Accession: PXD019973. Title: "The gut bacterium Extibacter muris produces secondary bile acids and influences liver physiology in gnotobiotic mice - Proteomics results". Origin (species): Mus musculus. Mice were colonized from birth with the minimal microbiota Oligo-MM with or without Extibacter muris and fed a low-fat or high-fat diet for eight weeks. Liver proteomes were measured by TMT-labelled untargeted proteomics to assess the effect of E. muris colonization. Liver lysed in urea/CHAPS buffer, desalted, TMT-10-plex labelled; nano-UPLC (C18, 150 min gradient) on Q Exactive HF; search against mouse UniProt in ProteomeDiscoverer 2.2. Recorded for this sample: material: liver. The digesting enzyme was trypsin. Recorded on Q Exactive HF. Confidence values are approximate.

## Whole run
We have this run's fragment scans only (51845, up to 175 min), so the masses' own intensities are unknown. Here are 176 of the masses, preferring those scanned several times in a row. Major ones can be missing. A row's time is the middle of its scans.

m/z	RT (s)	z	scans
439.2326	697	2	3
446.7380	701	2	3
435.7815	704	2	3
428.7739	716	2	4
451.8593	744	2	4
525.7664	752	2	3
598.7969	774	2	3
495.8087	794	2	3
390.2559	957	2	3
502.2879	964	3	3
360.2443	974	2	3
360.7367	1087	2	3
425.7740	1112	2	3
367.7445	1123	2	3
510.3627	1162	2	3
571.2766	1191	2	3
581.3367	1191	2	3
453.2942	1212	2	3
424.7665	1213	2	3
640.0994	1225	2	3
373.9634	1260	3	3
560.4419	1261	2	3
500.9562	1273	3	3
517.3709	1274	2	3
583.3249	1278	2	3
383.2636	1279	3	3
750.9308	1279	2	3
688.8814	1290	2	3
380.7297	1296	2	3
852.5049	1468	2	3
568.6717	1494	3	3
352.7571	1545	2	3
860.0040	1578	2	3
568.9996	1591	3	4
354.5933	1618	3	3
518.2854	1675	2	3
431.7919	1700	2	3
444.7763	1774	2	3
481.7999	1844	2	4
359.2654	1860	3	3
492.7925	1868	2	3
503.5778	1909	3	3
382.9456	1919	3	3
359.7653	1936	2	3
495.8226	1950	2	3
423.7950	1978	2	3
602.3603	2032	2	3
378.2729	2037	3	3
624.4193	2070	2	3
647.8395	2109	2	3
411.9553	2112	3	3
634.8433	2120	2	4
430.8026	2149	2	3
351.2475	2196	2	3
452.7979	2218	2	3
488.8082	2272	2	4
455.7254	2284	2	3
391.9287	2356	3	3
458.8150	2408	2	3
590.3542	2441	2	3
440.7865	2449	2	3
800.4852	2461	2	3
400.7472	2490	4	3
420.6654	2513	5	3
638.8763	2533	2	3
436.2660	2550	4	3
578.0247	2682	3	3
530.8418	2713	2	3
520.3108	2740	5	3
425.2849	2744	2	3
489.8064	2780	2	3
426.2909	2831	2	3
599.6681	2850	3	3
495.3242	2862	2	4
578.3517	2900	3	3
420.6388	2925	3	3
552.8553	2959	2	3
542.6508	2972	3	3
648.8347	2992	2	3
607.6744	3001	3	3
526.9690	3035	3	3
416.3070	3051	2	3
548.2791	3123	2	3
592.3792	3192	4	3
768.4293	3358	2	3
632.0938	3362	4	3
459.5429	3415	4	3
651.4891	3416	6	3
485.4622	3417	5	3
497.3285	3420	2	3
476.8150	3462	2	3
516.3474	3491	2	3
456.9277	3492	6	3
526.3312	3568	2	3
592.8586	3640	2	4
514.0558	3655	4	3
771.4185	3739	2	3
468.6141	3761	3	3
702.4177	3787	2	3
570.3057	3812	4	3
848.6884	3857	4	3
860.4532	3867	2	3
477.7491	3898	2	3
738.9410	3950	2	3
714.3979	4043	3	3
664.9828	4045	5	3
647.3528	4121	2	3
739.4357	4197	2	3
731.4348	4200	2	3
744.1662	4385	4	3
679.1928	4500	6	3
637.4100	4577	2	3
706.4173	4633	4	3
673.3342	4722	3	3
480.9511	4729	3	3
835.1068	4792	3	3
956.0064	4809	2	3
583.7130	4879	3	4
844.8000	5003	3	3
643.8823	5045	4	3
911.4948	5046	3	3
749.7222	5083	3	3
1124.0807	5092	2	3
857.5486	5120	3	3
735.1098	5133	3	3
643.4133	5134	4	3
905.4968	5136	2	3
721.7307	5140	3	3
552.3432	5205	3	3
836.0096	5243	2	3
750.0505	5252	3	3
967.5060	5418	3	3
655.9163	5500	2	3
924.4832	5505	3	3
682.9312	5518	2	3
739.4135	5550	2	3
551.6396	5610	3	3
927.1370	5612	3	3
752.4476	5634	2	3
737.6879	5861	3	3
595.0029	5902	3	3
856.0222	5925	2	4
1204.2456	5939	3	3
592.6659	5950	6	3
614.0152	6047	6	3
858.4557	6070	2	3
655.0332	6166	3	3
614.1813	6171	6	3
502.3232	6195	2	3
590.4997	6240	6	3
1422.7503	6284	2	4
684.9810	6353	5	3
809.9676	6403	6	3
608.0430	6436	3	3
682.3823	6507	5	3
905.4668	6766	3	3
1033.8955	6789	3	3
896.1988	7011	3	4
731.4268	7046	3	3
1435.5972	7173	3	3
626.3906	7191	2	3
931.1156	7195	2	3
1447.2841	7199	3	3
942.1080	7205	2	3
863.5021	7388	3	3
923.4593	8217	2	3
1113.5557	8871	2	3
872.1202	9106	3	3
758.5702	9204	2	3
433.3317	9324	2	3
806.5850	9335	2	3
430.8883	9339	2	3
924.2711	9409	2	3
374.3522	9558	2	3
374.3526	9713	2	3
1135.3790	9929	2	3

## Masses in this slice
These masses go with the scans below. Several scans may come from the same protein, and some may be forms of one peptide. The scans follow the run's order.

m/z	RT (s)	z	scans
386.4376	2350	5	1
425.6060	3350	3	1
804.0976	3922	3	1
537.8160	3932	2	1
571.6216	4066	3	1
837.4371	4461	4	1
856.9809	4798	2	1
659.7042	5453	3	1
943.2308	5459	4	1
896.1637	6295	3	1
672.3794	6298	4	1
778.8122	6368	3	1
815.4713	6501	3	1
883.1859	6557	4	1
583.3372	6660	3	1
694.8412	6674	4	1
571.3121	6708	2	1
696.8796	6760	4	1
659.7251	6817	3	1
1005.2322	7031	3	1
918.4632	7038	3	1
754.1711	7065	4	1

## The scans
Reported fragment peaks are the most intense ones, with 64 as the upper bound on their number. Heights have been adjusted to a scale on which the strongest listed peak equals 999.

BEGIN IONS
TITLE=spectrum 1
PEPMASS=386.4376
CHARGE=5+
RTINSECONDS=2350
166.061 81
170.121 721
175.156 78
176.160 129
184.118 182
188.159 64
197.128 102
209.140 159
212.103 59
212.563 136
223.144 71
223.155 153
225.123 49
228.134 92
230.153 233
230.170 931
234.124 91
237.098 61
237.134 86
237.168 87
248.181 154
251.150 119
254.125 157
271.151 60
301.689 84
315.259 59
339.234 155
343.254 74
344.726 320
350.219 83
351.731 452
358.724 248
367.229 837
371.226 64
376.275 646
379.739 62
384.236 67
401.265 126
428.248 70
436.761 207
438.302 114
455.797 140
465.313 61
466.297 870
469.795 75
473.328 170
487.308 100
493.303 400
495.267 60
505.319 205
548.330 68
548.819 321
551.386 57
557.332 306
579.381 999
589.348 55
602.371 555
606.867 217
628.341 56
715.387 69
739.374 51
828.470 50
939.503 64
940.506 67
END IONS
Peak labels: y1 at 376.275 | y2 at 505.319 | y3 at 602.371 | y3++ at 301.689 | y4++ at 379.739 | y5++ at 436.761 | y6++ at 493.303 | y7++ at 557.332 | y8++ at 606.867 | b1 at 367.229 | b1++ at 184.118 | b2 at 466.297 | b3 at 579.381 | b4++ at 358.724 | y2-H2O at 487.308 | y4-NH3++ at 371.226 | y5-NH3++ at 428.248 | y7-H2O++ at 548.330 | y7-NH3++ at 548.819 | a1 at 339.234 | a2 at 438.302 | a3 at 551.386 | int(HV-CO) at 209.140 | int(LH-CO) at 223.155 | int(VQ) at 228.134 | int(HV) at 237.134 | int(LH) at 251.150 | int(NR) at 271.151 | int(VLH) at 350.219 | int(LNR) at 384.236 | whole tag at 230.170
Proposed sequence: (+229.16)-HVLHVQLNRPEK(+229.16)
Match probability: 0.99

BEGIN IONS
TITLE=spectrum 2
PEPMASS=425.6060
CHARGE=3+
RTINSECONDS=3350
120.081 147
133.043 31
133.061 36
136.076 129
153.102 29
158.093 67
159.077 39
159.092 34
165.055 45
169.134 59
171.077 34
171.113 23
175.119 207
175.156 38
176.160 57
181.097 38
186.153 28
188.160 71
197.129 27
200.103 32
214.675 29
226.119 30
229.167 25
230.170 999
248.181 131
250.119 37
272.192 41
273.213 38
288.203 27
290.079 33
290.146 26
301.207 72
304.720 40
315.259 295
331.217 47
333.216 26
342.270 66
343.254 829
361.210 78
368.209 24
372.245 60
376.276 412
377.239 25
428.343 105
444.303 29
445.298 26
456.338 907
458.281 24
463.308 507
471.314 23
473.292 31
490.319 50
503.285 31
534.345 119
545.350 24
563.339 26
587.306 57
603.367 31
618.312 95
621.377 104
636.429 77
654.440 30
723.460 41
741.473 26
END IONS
Peak labels: y1 at 376.276 | y2 at 463.308 | y3 at 534.345 | y4 at 621.377 | b1 at 343.254 | b2 at 456.338 | b4 at 654.440 | b5 at 741.473 | y2-H2O at 445.298 | y4-H2O at 603.367 | b4-H2O at 636.429 | b5-H2O at 723.460 | a1 at 315.259 | a2 at 428.343 | int(SA) at 159.077 | whole tag at 230.170
Proposed sequence: (+229.16)-IIPTSASK(+229.16)
Match probability: 0.99

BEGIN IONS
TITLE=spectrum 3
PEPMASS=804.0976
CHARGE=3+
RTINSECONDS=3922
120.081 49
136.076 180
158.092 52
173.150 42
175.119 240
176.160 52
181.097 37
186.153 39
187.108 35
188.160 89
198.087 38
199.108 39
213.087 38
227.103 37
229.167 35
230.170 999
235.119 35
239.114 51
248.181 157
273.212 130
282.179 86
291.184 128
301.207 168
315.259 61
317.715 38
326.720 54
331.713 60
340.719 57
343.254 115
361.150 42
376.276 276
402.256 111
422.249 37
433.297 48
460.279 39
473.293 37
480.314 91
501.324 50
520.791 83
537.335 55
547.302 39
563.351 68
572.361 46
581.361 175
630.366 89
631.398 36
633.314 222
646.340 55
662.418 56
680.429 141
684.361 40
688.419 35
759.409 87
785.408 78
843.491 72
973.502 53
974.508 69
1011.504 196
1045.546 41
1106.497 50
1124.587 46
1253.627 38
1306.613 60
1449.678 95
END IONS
Peak labels: y1 at 175.119 | y4 at 547.302 | y5 at 684.361 | y6 at 785.408 | y8 at 1011.504 | y9 at 1124.587 | y10 at 1253.627 | b1 at 343.254 | b2 at 480.314 | b3 at 581.361 | b3++ at 291.184 | b4 at 680.429 | b4++ at 340.719 | b5 at 843.491 | b5++ at 422.249 | y1-NH3 at 158.092 | b3-H2O at 563.351 | b3-H2O++ at 282.179 | b4-H2O at 662.418 | b4-H2O++ at 331.713 | b7-H2O++ at 520.791 | a1 at 315.259 | imm(Y) at 136.076 | whole tag at 230.170
Proposed sequence: (+229.16)-LHTVYQSVELPETHQMLR
Match probability: 0.99

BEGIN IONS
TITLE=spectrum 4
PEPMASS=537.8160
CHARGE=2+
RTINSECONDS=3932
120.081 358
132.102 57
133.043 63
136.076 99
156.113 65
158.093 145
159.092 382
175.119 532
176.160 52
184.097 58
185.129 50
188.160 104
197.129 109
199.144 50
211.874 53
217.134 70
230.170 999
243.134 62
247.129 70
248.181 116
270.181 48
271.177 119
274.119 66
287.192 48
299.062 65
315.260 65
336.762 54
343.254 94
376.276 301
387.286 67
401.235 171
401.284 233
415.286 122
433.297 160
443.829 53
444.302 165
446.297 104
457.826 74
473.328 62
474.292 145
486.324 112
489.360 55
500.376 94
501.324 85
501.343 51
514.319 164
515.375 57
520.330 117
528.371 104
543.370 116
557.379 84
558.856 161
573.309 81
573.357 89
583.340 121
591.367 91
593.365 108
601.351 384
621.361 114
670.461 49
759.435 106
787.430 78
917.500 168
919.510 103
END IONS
Peak labels: y1 at 175.119 | b1 at 287.192 | b2 at 401.235 | b3 at 514.319 | b4 at 601.351 | b5 at 787.430 | y1-NH3 at 158.093 | y2-NH3 at 271.177 | b4-H2O at 583.340 | a3 at 486.324 | a4 at 573.357 | a5 at 759.435 | imm(W) at 159.092 | whole tag at 230.170
Proposed sequence: (+229.16)-GNLSWLR
Match probability: 0.95

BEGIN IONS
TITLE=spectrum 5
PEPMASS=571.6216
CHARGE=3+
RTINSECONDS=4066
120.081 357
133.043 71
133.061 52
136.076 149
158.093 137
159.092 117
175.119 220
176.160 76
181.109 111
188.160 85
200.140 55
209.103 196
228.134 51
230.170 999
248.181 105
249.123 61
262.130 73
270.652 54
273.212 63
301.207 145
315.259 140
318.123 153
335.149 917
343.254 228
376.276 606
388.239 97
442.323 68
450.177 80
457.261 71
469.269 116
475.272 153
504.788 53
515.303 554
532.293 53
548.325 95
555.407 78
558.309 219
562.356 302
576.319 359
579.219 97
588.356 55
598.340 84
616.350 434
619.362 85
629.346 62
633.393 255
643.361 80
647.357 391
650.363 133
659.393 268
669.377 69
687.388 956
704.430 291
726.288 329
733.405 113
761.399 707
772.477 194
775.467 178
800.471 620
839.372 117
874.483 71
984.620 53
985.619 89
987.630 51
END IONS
Peak labels: y1 at 175.119 | y2 at 335.149 | y3 at 450.177 | y4 at 579.219 | y5 at 726.288 | y6 at 839.372 | b1 at 301.207 | b2 at 388.239 | b3 at 475.272 | b4 at 576.319 | b5 at 647.357 | b6 at 761.399 | b7 at 874.483 | y1-NH3 at 158.093 | y2-NH3 at 318.123 | b3-H2O at 457.261 | b4-H2O at 558.309 | b5-H2O at 629.346 | a1 at 273.212 | a4 at 548.325 | a5 at 619.362 | a6 at 733.405 | imm(F) at 120.081 | imm(C(cam)) at 133.043 | whole tag at 230.170
Proposed sequence: (+229.16)-ASSTANLIFEDC(+57.02)R
Match probability: 0.99
Probable second peptide in the scan: (+229.16)-LGDTALHAAAWK(+229.16) [z=3] - y1 at 376.276 | b3 at 515.303 | y2 at 562.356 | b4 at 616.350 | y3 at 633.393 | b5 at 687.388 | y4 at 704.430 | y5 at 775.467 | b6 at 800.471

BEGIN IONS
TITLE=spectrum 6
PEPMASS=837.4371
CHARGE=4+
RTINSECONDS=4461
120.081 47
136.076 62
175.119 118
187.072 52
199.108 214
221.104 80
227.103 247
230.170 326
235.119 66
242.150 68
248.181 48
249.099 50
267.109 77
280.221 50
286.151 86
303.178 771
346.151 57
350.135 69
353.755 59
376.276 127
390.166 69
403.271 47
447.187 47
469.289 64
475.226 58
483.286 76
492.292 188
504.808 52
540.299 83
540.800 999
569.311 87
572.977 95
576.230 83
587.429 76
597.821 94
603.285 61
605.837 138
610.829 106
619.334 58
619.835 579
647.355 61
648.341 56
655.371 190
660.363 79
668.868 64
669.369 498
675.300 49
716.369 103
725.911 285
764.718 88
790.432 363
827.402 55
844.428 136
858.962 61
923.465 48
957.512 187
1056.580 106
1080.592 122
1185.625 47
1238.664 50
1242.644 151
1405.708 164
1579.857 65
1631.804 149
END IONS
Peak labels: y1 at 175.119 | y2 at 303.178 | y4 at 475.226 | y5 at 603.285 | y6 at 716.369 | y7 at 844.428 | y8 at 957.512 | y9 at 1056.580 | y10 at 1185.625 | y11 at 1242.644 | y12 at 1405.708 | y14 at 1631.804 | b1 at 587.429 | b3++ at 403.271 | b4++ at 483.286 | y2-NH3 at 286.151 | y7-NH3 at 827.402 | b7-NH3++ at 610.829 | b8-NH3++ at 660.363 | int(EYG) at 350.135 | int(PEY) at 390.166 | int(PEYG) at 447.187 | int(PEYGE) at 576.230 | int(PEYGEV) at 675.300 | imm(F) at 120.081 | imm(Y) at 136.076 | whole tag at 230.170
Proposed sequence: (+229.16)-K(+229.16)FAC(+57.02)NGTVIEHPEYGEVIQLQGDQR
Match probability: 0.99

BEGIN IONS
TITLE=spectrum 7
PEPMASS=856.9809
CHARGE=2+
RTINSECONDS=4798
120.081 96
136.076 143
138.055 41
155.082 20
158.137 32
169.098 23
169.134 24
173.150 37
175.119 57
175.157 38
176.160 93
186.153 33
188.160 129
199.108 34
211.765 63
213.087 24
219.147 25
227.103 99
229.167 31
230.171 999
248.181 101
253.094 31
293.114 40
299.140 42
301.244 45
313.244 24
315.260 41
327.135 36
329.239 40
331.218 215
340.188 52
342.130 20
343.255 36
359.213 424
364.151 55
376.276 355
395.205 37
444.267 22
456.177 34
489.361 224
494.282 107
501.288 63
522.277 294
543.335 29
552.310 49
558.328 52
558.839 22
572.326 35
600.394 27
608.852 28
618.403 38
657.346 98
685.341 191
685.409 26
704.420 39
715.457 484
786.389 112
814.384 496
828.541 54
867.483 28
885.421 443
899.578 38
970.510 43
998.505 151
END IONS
Peak labels: y1 at 376.276 | y2 at 489.361 | y3 at 618.403 | y4 at 715.457 | y5 at 828.541 | y6 at 899.578 | b1 at 359.213 | b2 at 522.277 | b3 at 685.341 | b4 at 814.384 | b5 at 885.421 | b6 at 998.505 | y3-H2O at 600.394 | a1 at 331.218 | a2 at 494.282 | a3 at 657.346 | a4 at 786.389 | a6 at 970.510 | int(PE-CO) at 199.108 | int(PE) at 227.103 | int(YE) at 293.114 | int(YY-CO) at 299.140 | int(YY) at 327.135 | int(LPE) at 340.188 | int(YEA) at 364.151 | int(YYE) at 456.177 | imm(Y) at 136.076 | whole tag at 230.171
Proposed sequence: (+229.16)-EYYEALPELK(+229.16)
Match probability: 0.99

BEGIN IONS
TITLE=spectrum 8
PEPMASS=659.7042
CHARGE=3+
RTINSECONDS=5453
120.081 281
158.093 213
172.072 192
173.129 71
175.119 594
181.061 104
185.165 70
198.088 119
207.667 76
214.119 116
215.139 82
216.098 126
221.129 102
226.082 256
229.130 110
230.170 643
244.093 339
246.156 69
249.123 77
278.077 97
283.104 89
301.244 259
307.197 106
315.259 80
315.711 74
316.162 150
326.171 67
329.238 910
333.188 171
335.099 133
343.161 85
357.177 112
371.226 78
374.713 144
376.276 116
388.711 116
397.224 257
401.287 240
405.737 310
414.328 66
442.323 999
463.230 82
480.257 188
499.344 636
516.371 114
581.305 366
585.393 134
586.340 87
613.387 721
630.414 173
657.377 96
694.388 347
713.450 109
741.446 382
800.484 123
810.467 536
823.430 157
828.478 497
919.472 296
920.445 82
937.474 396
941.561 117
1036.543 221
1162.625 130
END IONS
Peak labels: y1 at 175.119 | y2 at 246.156 | y3 at 333.188 | y4 at 480.257 | y5 at 581.305 | y6 at 694.388 | y7 at 823.430 | y8 at 937.474 | y9 at 1036.543 | b1 at 329.238 | b2 at 442.323 | b3 at 499.344 | b4 at 613.387 | b5 at 741.446 | b6 at 828.478 | b7 at 941.561 | y1-NH3 at 158.093 | y2-NH3 at 229.130 | y3-NH3 at 316.162 | y4-NH3 at 463.230 | y8-H2O at 919.472 | y8-NH3 at 920.445 | b6-H2O at 810.467 | a1 at 301.244 | a2 at 414.328 | a4 at 585.393 | a5 at 713.450 | a6 at 800.484 | int(GN) at 172.072 | int(QS-H2O) at 198.088 | int(VN) at 214.119 | int(LT) at 215.139 | int(QS) at 216.098 | int(TF-CO) at 221.129 | int(NE-H2O) at 226.082 | int(NE) at 244.093 | int(TF) at 249.123 | int(VNE) at 343.161 | int(NEL) at 357.177 | imm(F) at 120.081 | whole tag at 230.170
Proposed sequence: (+229.16)-VIGNQSLVNELTFSAR
Match probability: 0.99

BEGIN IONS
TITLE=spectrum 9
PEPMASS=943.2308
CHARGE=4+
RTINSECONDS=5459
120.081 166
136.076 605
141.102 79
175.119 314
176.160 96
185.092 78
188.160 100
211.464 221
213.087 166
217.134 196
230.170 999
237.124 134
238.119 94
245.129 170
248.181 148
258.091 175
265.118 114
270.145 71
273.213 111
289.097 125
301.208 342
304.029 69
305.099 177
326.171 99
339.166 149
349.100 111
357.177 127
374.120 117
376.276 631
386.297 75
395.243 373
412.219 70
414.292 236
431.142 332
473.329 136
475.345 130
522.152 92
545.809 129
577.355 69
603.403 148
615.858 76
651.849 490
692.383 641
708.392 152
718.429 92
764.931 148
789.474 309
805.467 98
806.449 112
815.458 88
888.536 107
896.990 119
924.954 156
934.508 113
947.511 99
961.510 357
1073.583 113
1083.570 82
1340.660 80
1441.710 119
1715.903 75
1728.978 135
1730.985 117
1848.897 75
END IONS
Peak labels: y1 at 175.119 | y4 at 789.474 | y4++ at 395.243 | y9 at 1340.660 | y10 at 1441.710 | y13 at 1848.897 | y13++ at 924.954 | b1 at 301.208 | b2 at 414.292 | b3 at 577.355 | b4 at 692.383 | b5 at 805.467 | b6 at 934.508 | b7++ at 545.809 | b9++ at 651.849 | b10++ at 708.392 | b11++ at 764.931 | b12++ at 815.458 | b13++ at 896.990 | b14++ at 961.510 | b16++ at 1083.570 | b7-NH3 at 1073.583 | b12-H2O++ at 806.449 | a1 at 273.213 | a2 at 386.297 | int(PD-CO) at 185.092 | int(PD) at 213.087 | int(PF-CO) at 217.134 | int(TY-CO) at 237.124 | int(PF) at 245.129 | int(TY) at 265.118 | int(PDL) at 326.171 | imm(F) at 120.081 | imm(Y) at 136.076 | whole tag at 230.170
Proposed sequence: (+229.16)-AIYDIERPDLITYEPFYTSGYEDK(+229.16)QER
Match probability: 0.99

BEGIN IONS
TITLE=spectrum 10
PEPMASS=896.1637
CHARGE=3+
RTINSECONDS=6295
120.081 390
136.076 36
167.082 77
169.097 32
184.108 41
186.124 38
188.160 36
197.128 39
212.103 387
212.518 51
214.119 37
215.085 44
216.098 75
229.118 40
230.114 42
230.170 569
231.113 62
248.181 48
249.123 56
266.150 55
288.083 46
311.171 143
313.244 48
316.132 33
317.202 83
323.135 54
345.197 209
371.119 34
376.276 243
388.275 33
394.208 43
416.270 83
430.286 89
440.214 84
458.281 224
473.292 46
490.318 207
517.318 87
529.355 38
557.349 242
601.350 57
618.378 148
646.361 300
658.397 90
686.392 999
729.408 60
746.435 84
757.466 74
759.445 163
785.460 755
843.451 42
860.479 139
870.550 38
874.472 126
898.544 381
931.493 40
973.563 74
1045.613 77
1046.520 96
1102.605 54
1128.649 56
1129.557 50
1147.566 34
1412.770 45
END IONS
Peak labels: y1 at 376.276 | y2 at 490.318 | y3 at 618.378 | y4 at 746.435 | y5 at 860.479 | y6 at 973.563 | y7 at 1102.605 | y10 at 1412.770 | b1 at 345.197 | b2 at 458.281 | b3 at 557.349 | b4 at 686.392 | b5 at 785.460 | b6 at 898.544 | b7 at 1045.613 | y2-NH3 at 473.292 | y4-NH3 at 729.408 | y5-NH3 at 843.451 | b8-H2O at 1128.649 | a1 at 317.202 | a2 at 430.286 | a3 at 529.355 | a4 at 658.397 | a5 at 757.466 | a6 at 870.550 | int(PN-CO) at 184.108 | int(NV-CO) at 186.124 | int(PN) at 212.103 | int(NV) at 214.119 | int(VE) at 229.118 | int(TQ) at 230.114 | int(FT-H2O) at 231.113 | int(FT) at 249.123 | int(PNV) at 311.171 | int(PNVE) at 440.214 | imm(F) at 120.081 | whole tag at 230.170
Proposed sequence: (+229.16)-DIVEVLFTQPNVELNQQNK(+229.16)
Match probability: 0.99

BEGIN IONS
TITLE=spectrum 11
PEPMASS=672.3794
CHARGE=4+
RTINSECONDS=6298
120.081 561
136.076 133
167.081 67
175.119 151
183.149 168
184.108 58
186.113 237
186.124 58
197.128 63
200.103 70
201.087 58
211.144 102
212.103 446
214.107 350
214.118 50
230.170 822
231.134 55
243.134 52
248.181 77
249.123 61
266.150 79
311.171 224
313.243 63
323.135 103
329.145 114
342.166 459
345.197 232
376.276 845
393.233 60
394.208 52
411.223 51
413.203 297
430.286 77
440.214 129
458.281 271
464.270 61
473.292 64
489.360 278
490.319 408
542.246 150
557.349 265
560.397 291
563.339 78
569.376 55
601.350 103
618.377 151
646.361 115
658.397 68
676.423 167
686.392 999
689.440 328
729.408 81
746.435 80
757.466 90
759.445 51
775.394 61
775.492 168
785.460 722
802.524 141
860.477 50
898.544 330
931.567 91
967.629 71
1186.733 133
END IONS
Same neutral mass as scan 10, in a different charge state and at about the same time. Shared peaks include that scan's b4, b5, b6, y1, y2, y3, y4 and y5.
Peak labels: y1 at 376.276 | y2 at 490.319 | y3 at 618.377 | y4 at 746.435 | y5 at 860.477 | b1 at 345.197 | b2 at 458.281 | b3 at 557.349 | b4 at 686.392 | b5 at 785.460 | b6 at 898.544 | y2-NH3 at 473.292 | y4-NH3 at 729.408 | a2 at 430.286 | a4 at 658.397 | a5 at 757.466 | int(PN-CO) at 184.108 | int(NV-CO) at 186.124 | int(PN) at 212.103 | int(NV) at 214.118 | int(EL) at 243.134 | int(FT) at 249.123 | int(PNV) at 311.171 | int(PNVE) at 440.214 | imm(F) at 120.081 | whole tag at 230.170
Proposed sequence: (+229.16)-DIVEVLFTQPNVELNQQNK(+229.16)
Match probability: 0.99
Probable second peptide in the scan: (+229.16)-FSVLVPLLAR [z=2] - y1 at 175.119 | b2 at 464.270 | b3 at 563.339 | y5 at 569.376 | b4 at 676.423 | b5 at 775.492 | y9 at 967.629

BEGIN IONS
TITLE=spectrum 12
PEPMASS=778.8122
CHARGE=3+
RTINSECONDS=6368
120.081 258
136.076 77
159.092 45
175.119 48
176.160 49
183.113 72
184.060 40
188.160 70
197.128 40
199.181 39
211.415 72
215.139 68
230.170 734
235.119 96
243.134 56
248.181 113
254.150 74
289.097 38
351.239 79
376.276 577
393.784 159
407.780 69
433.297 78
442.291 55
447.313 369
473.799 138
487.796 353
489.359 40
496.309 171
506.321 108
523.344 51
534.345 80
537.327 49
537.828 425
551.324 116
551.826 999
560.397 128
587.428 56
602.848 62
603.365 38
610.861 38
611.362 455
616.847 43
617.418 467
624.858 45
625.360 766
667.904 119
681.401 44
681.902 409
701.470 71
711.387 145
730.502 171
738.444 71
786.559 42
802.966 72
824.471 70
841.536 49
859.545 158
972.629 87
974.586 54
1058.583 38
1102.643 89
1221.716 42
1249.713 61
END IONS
Peak labels: y1 at 376.276 | y2 at 447.313 | y3 at 560.397 | y4 at 617.418 | y5 at 730.502 | y6 at 859.545 | y7 at 972.629 | b1 at 587.428 | b2 at 701.470 | b2++ at 351.239 | b3++ at 407.780 | b4 at 974.586 | b4++ at 487.796 | b5 at 1102.643 | b5++ at 551.826 | b6 at 1249.713 | b6++ at 625.360 | b7++ at 681.902 | b8++ at 738.444 | b9++ at 802.966 | y6-H2O at 841.536 | b6-NH3++ at 616.847 | a3 at 786.559 | a6 at 1221.716 | int(IE-CO) at 215.139 | int(IE) at 243.134 | int(C(+57.02)Q) at 289.097 | imm(F) at 120.081 | whole tag at 230.170
Proposed sequence: (+229.16)-K(+229.16)NIC(+57.02)QFLIEIGLAK(+229.16)
Match probability: 0.99

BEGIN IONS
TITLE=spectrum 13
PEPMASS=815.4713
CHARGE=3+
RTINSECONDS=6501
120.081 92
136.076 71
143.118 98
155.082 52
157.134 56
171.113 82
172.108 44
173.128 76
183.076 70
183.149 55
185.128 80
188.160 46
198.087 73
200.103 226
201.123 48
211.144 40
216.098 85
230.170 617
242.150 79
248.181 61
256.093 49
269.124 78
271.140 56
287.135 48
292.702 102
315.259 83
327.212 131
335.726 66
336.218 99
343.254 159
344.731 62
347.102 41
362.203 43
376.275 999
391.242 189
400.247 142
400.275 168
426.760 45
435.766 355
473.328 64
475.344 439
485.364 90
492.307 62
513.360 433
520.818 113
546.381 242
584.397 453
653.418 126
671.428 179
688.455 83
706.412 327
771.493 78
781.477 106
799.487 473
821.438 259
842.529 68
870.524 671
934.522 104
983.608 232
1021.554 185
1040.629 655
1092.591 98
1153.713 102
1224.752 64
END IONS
Peak labels: y1 at 376.275 | y2 at 475.344 | y3 at 546.381 | y4 at 706.412 | y5 at 821.438 | y6 at 934.522 | y7 at 1021.554 | y8 at 1092.591 | b1 at 343.254 | b2 at 400.275 | b3 at 513.360 | b4 at 584.397 | b5 at 671.428 | b6 at 799.487 | b7 at 870.524 | b8 at 983.608 | b9 at 1040.629 | b10 at 1153.713 | b11 at 1224.752 | b5-H2O at 653.418 | b6-H2O at 781.477 | a1 at 315.259 | a3 at 485.364 | a6 at 771.493 | a7 at 842.529 | int(GI-CO) at 143.118 | int(IA-CO) at 157.134 | int(GI) at 171.113 | int(QA-CO) at 172.108 | int(SL-CO) at 173.128 | int(IA) at 185.128 | int(SQ-H2O) at 198.087 | int(QA) at 200.103 | int(SL) at 201.123 | int(SQ) at 216.098 | int(GIA) at 242.150 | int(ASQ-H2O) at 269.124 | int(AQA) at 271.140 | int(ASQ) at 287.135 | int(DC(+57.02)A) at 347.102 | whole tag at 230.170
Proposed sequence: (+229.16)-IGIASQALGIAQASLDC(+57.02)AVK(+229.16)
Match probability: 0.99

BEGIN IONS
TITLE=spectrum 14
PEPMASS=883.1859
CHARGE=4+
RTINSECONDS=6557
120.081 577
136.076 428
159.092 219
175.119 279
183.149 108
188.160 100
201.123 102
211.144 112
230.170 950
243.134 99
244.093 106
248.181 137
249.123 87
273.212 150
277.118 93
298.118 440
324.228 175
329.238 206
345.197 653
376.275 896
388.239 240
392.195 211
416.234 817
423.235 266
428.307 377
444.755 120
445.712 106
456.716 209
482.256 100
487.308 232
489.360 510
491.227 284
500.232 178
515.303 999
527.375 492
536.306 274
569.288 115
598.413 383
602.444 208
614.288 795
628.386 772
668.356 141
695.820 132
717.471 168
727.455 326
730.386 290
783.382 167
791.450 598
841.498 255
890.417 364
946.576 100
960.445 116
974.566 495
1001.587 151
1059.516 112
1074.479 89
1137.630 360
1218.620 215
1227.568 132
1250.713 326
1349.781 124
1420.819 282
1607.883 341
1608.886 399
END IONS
Peak labels: y1 at 376.275 | y2 at 489.360 | y3 at 602.444 | y4 at 717.471 | y6 at 946.576 | b1 at 345.197 | b2 at 482.256 | b3 at 569.288 | b4 at 668.356 | b5 at 783.382 | b5++ at 392.195 | b6++ at 456.716 | b7++ at 500.232 | b9 at 1227.568 | b9++ at 614.288 | b10++ at 695.820 | b7-H2O++ at 491.227 | imm(Y) at 136.076 | imm(W) at 159.092 | whole tag at 230.170
Proposed sequence: (+229.16)-DHSVDESLDYMATWNMSMLQTQDIIK(+229.16)
Match probability: 0.99
Probable second peptide in the scan: (+229.16)-DAVIYPILVEFTR [z=2] - y1 at 175.119 | b2 at 416.234 | y3 at 423.235 | b3 at 515.303 | b4 at 628.386 | b5 at 791.450 | y8 at 974.566 | b7 at 1001.587 | y9 at 1137.630 | y10 at 1250.713 | y11 at 1349.781 | y12 at 1420.819

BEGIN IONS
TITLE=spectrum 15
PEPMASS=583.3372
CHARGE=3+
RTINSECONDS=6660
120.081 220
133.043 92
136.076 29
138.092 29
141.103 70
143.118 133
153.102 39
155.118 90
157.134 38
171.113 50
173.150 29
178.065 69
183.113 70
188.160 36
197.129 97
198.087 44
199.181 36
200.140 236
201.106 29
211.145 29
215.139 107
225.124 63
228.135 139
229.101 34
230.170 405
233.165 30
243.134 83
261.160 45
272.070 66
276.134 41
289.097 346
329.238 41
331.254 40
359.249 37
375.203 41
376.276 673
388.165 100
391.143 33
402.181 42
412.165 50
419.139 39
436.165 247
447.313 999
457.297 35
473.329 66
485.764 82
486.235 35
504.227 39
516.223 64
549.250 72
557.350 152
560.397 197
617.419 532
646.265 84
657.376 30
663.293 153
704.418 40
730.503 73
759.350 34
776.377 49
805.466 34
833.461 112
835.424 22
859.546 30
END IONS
Relative to scan 12, the neutral mass is about 586.42 Da lighter. Recurring here: scan 12's y1, y2, y3, y4, y5 and y6. Moved by the same mass: scan 12's b4 to 388.165 (b3 here), b5 to 516.223 (b4 here), b6 to 663.293 (b5 here).
Peak labels: y1 at 376.276 | y2 at 447.313 | y3 at 560.397 | y4 at 617.419 | y5 at 730.503 | y6 at 859.546 | b2 at 228.135 | b3 at 388.165 | b4 at 516.223 | b5 at 663.293 | b6 at 776.377 | y1-NH3 at 359.249 | b5-NH3 at 646.265 | b6-NH3 at 759.350 | a2 at 200.140 | int(IG-CO) at 143.118 | int(IG) at 171.113 | int(IE-CO) at 215.139 | int(IE-H2O) at 225.124 | int(FL-CO) at 233.165 | int(IE) at 243.134 | int(FL) at 261.160 | int(QF) at 276.134 | int(C(+57.02)Q) at 289.097 | int(IC(+57.02)Q) at 402.181 | int(C(+57.02)QF) at 436.165 | int(IC(+57.02)QF) at 549.250 | imm(F) at 120.081 | imm(C(cam)) at 133.043 | whole tag at 230.170
Proposed sequence: NIC(+57.02)QFLIEIGLAK(+229.16)
Match probability: 0.99

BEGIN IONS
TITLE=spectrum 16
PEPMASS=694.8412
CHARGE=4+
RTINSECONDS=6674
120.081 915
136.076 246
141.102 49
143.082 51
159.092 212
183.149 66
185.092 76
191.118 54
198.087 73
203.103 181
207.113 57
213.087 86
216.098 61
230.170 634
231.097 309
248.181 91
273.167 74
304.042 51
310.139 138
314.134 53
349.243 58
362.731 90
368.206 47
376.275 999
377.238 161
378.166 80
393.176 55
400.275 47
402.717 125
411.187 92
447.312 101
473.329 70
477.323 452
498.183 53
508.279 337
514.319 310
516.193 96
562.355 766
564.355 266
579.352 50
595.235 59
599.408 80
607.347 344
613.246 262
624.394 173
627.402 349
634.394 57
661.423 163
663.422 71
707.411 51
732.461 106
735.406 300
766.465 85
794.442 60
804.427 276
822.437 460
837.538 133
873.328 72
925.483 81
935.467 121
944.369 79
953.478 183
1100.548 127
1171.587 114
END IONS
Peak labels: y1 at 376.275 | y2 at 562.355 | y3 at 661.423 | y4 at 732.461 | b1 at 377.238 | b2 at 508.279 | b3 at 607.347 | b4 at 735.406 | b5 at 822.437 | b6 at 953.478 | b7 at 1100.548 | b8 at 1171.587 | y2-NH3++ at 273.167 | b5-H2O at 804.427 | b6-H2O at 935.467 | a1 at 349.243 | a3 at 579.352 | a4 at 707.411 | a5 at 794.442 | a6 at 925.483 | int(PD-CO) at 185.092 | int(QS-H2O) at 198.087 | int(PD) at 213.087 | int(QS) at 216.098 | int(PPD) at 310.139 | int(PDT) at 314.134 | int(PPDT) at 411.187 | int(PDTSD) at 516.193 | int(PPDTSD) at 613.246 | imm(F) at 120.081 | imm(W) at 159.092 | whole tag at 230.170
Proposed sequence: (+229.16)-FMVQSMFAPPDTSDMEAVWK(+229.16) isolated at M+1
Match probability: 0.90

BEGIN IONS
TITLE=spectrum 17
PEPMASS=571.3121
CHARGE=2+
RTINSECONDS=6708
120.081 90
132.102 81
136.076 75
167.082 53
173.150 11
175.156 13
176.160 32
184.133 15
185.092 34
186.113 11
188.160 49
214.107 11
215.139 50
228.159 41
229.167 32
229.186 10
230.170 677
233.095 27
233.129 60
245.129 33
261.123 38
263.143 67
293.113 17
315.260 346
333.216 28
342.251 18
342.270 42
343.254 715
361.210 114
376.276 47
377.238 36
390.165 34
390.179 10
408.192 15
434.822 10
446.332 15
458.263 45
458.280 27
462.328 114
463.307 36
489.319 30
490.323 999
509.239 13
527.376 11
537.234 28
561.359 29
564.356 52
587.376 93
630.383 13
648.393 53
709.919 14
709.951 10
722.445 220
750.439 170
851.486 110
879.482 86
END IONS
Peak labels: y1 at 132.102 | y2 at 263.143 | b1 at 343.254 | b2 at 490.323 | b3 at 587.376 | b4 at 750.439 | b5 at 879.482 | y4-H2O at 537.234 | a1 at 315.260 | a2 at 462.328 | a4 at 722.445 | a5 at 851.486 | int(PY-CO) at 233.129 | int(FP) at 245.129 | int(PY) at 261.123 | int(YE) at 293.113 | int(PYE) at 390.165 | int(FPY) at 408.192 | imm(F) at 120.081 | imm(Y) at 136.076 | whole tag at 230.170
Proposed sequence: (+229.16)-IFPYEML
Match probability: 0.98

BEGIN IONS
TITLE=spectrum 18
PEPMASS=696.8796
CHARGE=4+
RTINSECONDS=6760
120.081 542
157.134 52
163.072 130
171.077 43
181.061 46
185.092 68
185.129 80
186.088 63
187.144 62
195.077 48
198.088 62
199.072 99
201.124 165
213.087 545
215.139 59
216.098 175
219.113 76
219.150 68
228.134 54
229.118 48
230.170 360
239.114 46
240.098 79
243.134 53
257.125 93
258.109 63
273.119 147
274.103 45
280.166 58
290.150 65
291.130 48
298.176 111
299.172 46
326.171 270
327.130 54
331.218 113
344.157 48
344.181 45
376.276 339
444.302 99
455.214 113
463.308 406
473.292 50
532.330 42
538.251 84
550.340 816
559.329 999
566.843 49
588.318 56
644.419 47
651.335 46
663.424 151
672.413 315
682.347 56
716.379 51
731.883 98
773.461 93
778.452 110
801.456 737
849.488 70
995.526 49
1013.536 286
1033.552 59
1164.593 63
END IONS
Peak labels: y1 at 376.276 | y2 at 463.308 | y3 at 550.340 | y4 at 663.424 | y5 at 778.452 | y6 at 849.488 | b7 at 1033.552 | b8 at 1164.593 | b11++ at 731.883 | y3-H2O at 532.330 | b17-NH3++ at 995.526 | a2 at 219.150 | int(NAA) at 257.125 | int(AAD) at 258.109 | int(AAF) at 290.150 | int(LNA) at 299.172 | int(DK(+229.16)D) at 588.318 | int(QDK(+229.16)D) at 716.379 | imm(F) at 120.081 | whole tag at 230.170
Proposed sequence: VFQDK(+229.16)DAMLNAAFALAADISSK(+229.16)
Match probability: 0.90

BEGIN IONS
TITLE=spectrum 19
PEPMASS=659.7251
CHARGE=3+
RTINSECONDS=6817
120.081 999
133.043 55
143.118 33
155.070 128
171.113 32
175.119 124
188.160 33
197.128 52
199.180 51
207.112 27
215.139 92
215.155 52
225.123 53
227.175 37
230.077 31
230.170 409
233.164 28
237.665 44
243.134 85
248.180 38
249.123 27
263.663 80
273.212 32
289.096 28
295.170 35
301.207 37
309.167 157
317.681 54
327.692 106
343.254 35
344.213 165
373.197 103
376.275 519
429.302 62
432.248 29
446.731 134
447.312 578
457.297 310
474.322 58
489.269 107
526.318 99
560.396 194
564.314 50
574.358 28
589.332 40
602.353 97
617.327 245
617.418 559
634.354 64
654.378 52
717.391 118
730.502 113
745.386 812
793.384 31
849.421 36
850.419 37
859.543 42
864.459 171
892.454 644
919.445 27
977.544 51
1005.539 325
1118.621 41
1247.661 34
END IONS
Compared with scan 15, the neutral mass is about 229.16 Da heavier. The peaks in common include scan 15's y1, y2, y3, y4, y5 and y6. Moved by the same mass: scan 15's b2 to 457.297, b3 to 617.327, b4 to 745.386, b5 to 892.454, b6 to 1005.539.
Peak labels: y1 at 376.275 | y2 at 447.312 | y3 at 560.396 | y4 at 617.418 | y5 at 730.502 | y6 at 859.543 | b1 at 344.213 | b2 at 457.297 | b3 at 617.327 | b4 at 745.386 | b5 at 892.454 | b6 at 1005.539 | b7 at 1118.621 | b8 at 1247.661 | a2 at 429.302 | a3 at 589.332 | a4 at 717.391 | a5 at 864.459 | a6 at 977.544 | int(IG-CO) at 143.118 | int(IG) at 171.113 | int(LI-CO) at 199.180 | int(IE-CO) at 215.139 | int(IE-H2O) at 225.123 | int(LI) at 227.175 | int(IE) at 243.134 | int(C(+57.02)Q) at 289.096 | imm(F) at 120.081 | imm(C(cam)) at 133.043 | whole tag at 230.170
Proposed sequence: (+229.16)-NIC(+57.02)QFLIEIGLAK(+229.16)
Match probability: 0.99

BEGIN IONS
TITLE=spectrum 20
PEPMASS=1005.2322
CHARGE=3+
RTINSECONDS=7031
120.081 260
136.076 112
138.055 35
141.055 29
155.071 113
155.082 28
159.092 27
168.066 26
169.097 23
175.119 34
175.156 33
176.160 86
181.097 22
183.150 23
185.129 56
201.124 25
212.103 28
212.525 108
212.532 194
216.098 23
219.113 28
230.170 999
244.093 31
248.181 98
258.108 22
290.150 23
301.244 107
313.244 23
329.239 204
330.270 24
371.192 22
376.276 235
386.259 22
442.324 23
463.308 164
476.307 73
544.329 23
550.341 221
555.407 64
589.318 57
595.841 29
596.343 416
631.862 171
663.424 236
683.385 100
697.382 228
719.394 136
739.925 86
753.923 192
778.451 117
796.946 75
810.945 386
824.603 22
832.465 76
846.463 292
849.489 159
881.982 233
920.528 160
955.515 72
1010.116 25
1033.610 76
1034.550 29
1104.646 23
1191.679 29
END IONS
Compared with scan 18, this peptide measures about 229.19 Da heavier. Shared peaks include scan 18's y1, y2, y3, y4, y5 and y6. Shifted by that mass, divided by the ion's charge: scan 18's b11++ to 846.463.
Peak labels: y1 at 376.276 | y2 at 463.308 | y3 at 550.341 | y4 at 663.424 | y5 at 778.451 | y6 at 849.489 | y7 at 920.528 | y8 at 1033.610 | y9 at 1104.646 | b1 at 329.239 | b2 at 476.307 | b4 at 719.394 | b6 at 1191.679 | b6++ at 596.343 | b7++ at 631.862 | b8++ at 697.382 | b9++ at 753.923 | b10++ at 810.945 | b11++ at 846.463 | b12++ at 881.982 | b13++ at 955.515 | y6-NH3 at 832.465 | a1 at 301.244 | int(AL) at 185.129 | int(IS) at 201.124 | int(QD-CO) at 216.098 | int(AF) at 219.113 | int(QD) at 244.093 | int(AAD) at 258.108 | int(AAF) at 290.150 | int(LAAD) at 371.192 | int(K(+229.16)DA) at 544.329 | imm(F) at 120.081 | whole tag at 230.170
Proposed sequence: (+229.16)-VFQDK(+229.16)DAMLNAAFALAADISSK(+229.16)
Match probability: 0.90

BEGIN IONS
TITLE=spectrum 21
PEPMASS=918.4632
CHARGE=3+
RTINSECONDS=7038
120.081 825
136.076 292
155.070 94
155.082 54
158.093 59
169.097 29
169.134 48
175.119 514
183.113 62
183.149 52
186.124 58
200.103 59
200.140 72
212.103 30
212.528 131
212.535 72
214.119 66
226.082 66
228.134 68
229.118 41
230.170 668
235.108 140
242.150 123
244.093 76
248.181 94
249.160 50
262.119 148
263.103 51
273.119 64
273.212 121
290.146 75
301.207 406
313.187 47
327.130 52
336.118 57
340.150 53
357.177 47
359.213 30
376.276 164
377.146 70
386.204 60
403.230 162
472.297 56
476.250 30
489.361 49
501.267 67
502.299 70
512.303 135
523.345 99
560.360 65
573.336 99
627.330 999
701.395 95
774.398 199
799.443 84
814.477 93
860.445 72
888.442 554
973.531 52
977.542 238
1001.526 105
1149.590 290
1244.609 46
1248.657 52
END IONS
Peak labels: y1 at 175.119 | y2 at 290.146 | y3 at 403.230 | y4 at 502.299 | y5 at 573.336 | y6 at 701.395 | y7 at 814.477 | y8 at 977.542 | y10 at 1149.590 | y11 at 1248.657 | b1 at 301.207 | b3 at 512.303 | b4 at 627.330 | b5 at 774.398 | b6 at 888.442 | b7 at 1001.526 | b9 at 1244.609 | y1-NH3 at 158.093 | y2-NH3 at 273.119 | y3-NH3 at 386.204 | a1 at 273.212 | a6 at 860.445 | a7 at 973.531 | int(NV-CO) at 186.124 | int(QA) at 200.103 | int(NL-CO) at 200.140 | int(PN) at 212.103 | int(NV) at 214.119 | int(NL) at 228.134 | int(LD) at 229.118 | int(DF-CO) at 235.108 | int(LQ) at 242.150 | int(QD) at 244.093 | int(FN) at 262.119 | int(DF) at 263.103 | int(IQA) at 313.187 | int(PND) at 327.130 | int(GDY) at 336.118 | int(LQD) at 357.177 | int(NDF) at 377.146 | int(YIQA) at 476.250 | imm(F) at 120.081 | imm(Y) at 136.076 | whole tag at 230.170
Proposed sequence: (+229.16)-APNDFNLQDFNVGDYIQAVLDR
Match probability: 0.99

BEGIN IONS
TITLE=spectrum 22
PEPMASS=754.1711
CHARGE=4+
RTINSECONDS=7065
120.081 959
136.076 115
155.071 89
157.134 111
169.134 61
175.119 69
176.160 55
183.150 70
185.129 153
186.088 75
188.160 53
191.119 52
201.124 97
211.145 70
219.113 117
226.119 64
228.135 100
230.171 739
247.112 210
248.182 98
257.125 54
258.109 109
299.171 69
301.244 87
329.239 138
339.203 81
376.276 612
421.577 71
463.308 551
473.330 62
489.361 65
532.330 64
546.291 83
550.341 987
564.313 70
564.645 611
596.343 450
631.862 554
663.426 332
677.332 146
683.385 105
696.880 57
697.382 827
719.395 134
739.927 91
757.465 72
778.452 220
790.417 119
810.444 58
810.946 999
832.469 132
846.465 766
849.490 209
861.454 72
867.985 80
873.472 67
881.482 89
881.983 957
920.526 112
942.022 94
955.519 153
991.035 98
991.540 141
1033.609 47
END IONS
Same neutral mass as scan 20, at another charge. The peaks in common include that scan's y1, y2, y3, y4, y5, y6, y7 and y8.
Peak labels: y1 at 376.276 | y2 at 463.308 | y3 at 550.341 | y4 at 663.426 | y5 at 778.452 | y6 at 849.490 | y7 at 920.526 | y8 at 1033.609 | b1 at 329.239 | b4 at 719.395 | b6++ at 596.343 | b7++ at 631.862 | b8++ at 697.382 | b10++ at 810.946 | b11++ at 846.465 | b12++ at 881.983 | b13++ at 955.519 | b14++ at 991.035 | y3-H2O at 532.330 | y6-NH3 at 832.469 | b12-NH3++ at 873.472 | a1 at 301.244 | int(AL-CO) at 157.134 | int(AL) at 185.129 | int(NA) at 186.088 | int(AF-CO) at 191.119 | int(IS) at 201.124 | int(AF) at 219.113 | int(LN) at 228.135 | int(NAA) at 257.125 | int(AAD) at 258.109 | int(LNA) at 299.171 | imm(F) at 120.081 | whole tag at 230.171 | b14++ iso1 at 991.540
Proposed sequence: (+229.16)-VFQDK(+229.16)DAMLNAAFALAADISSK(+229.16)
Match probability: 0.99

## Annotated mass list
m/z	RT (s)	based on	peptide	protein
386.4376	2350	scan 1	(+229.16)-HVLHVQLNRPEK(+229.16)	Ech1
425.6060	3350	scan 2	(+229.16)-IIPTSASK(+229.16)	Vapb
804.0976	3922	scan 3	(+229.16)-LHTVYQSVELPETHQMLR	Acads
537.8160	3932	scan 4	(+229.16)-GNLSWLR	Ostf1
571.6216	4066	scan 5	(+229.16)-ASSTANLIFEDC(+57.02)R	Acads
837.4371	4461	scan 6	(+229.16)-K(+229.16)FAC(+57.02)NGTVIEHPEYGEVIQLQGDQR	Eif1 (or a close relative)
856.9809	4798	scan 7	(+229.16)-EYYEALPELK(+229.16)	Pygl
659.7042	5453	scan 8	(+229.16)-VIGNQSLVNELTFSAR	Ech1
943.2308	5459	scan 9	(+229.16)-AIYDIERPDLITYEPFYTSGYEDK(+229.16)QER	Ablim1
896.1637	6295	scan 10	(+229.16)-DIVEVLFTQPNVELNQQNK(+229.16)	Ostf1
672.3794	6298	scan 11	(+229.16)-DIVEVLFTQPNVELNQQNK(+229.16)	Ostf1
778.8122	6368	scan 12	(+229.16)-K(+229.16)NIC(+57.02)QFLIEIGLAK(+229.16)	Eif1
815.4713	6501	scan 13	(+229.16)-IGIASQALGIAQASLDC(+57.02)AVK(+229.16)	Acads
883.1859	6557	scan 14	(+229.16)-DHSVDESLDYMATWNMSMLQTQDIIK(+229.16)	Ech1
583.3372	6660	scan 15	NIC(+57.02)QFLIEIGLAK(+229.16)	Eif1
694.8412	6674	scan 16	(+229.16)-FMVQSMFAPPDTSDMEAVWK(+229.16) isolated at M+1	Vapb
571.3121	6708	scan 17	(+229.16)-IFPYEML	Ablim1
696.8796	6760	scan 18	VFQDK(+229.16)DAMLNAAFALAADISSK(+229.16)	Ech1
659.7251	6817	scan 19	(+229.16)-NIC(+57.02)QFLIEIGLAK(+229.16)	Eif1
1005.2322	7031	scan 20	(+229.16)-VFQDK(+229.16)DAMLNAAFALAADISSK(+229.16)	Ech1
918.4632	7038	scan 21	(+229.16)-APNDFNLQDFNVGDYIQAVLDR	Pygl
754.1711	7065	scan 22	(+229.16)-VFQDK(+229.16)DAMLNAAFALAADISSK(+229.16)	Ech1

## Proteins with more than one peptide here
- Scans 1, 8, 14, 18, 20 and 22: 4 peptides of Delta(3,5)-Delta(2,4)-dienoyl-CoA isomerase, mitochondrial (Ech1, O35459). These scans cover residues 65-76, 214-229, 245-266 and 283-308 of its 327 residues.
- Scans 2 and 16: 2 peptides of Vesicle-associated membrane protein-associated protein B (Vapb, Q9QY76). These scans cover residues 88-107 and 140-147 of its 243 residues.
- Scans 3, 5 and 13: 3 peptides of Short-chain specific acyl-CoA dehydrogenase, mitochondrial (Acads, Q07417). These scans cover residues 25-42, 235-247 and 273-292 of its 412 residues.
- Scans 4, 10 and 11: 2 peptides of Osteoclast-stimulating factor 1 (Ostf1, Q62422). These scans cover residues 84-90 and 120-138 of its 215 residues.
- Scans 6, 12, 15 and 19: 3 peptides of Eukaryotic translation initiation factor 1 (Eif1, P48024). These scans cover residues 66-104 of its 113 residues. 1 of the peptides could also come from a close relative.
- Scans 7 and 21: 2 peptides of Glycogen phosphorylase, liver form (Pygl, Q9ET01). These scans cover residues 249-270 and 731-740 of its 850 residues.
- Scans 9 and 17: 2 peptides of Actin-binding LIM protein 1 (Ablim1, Q8K4G5). These scans cover residues 438-464 and 798-804 of its 861 residues.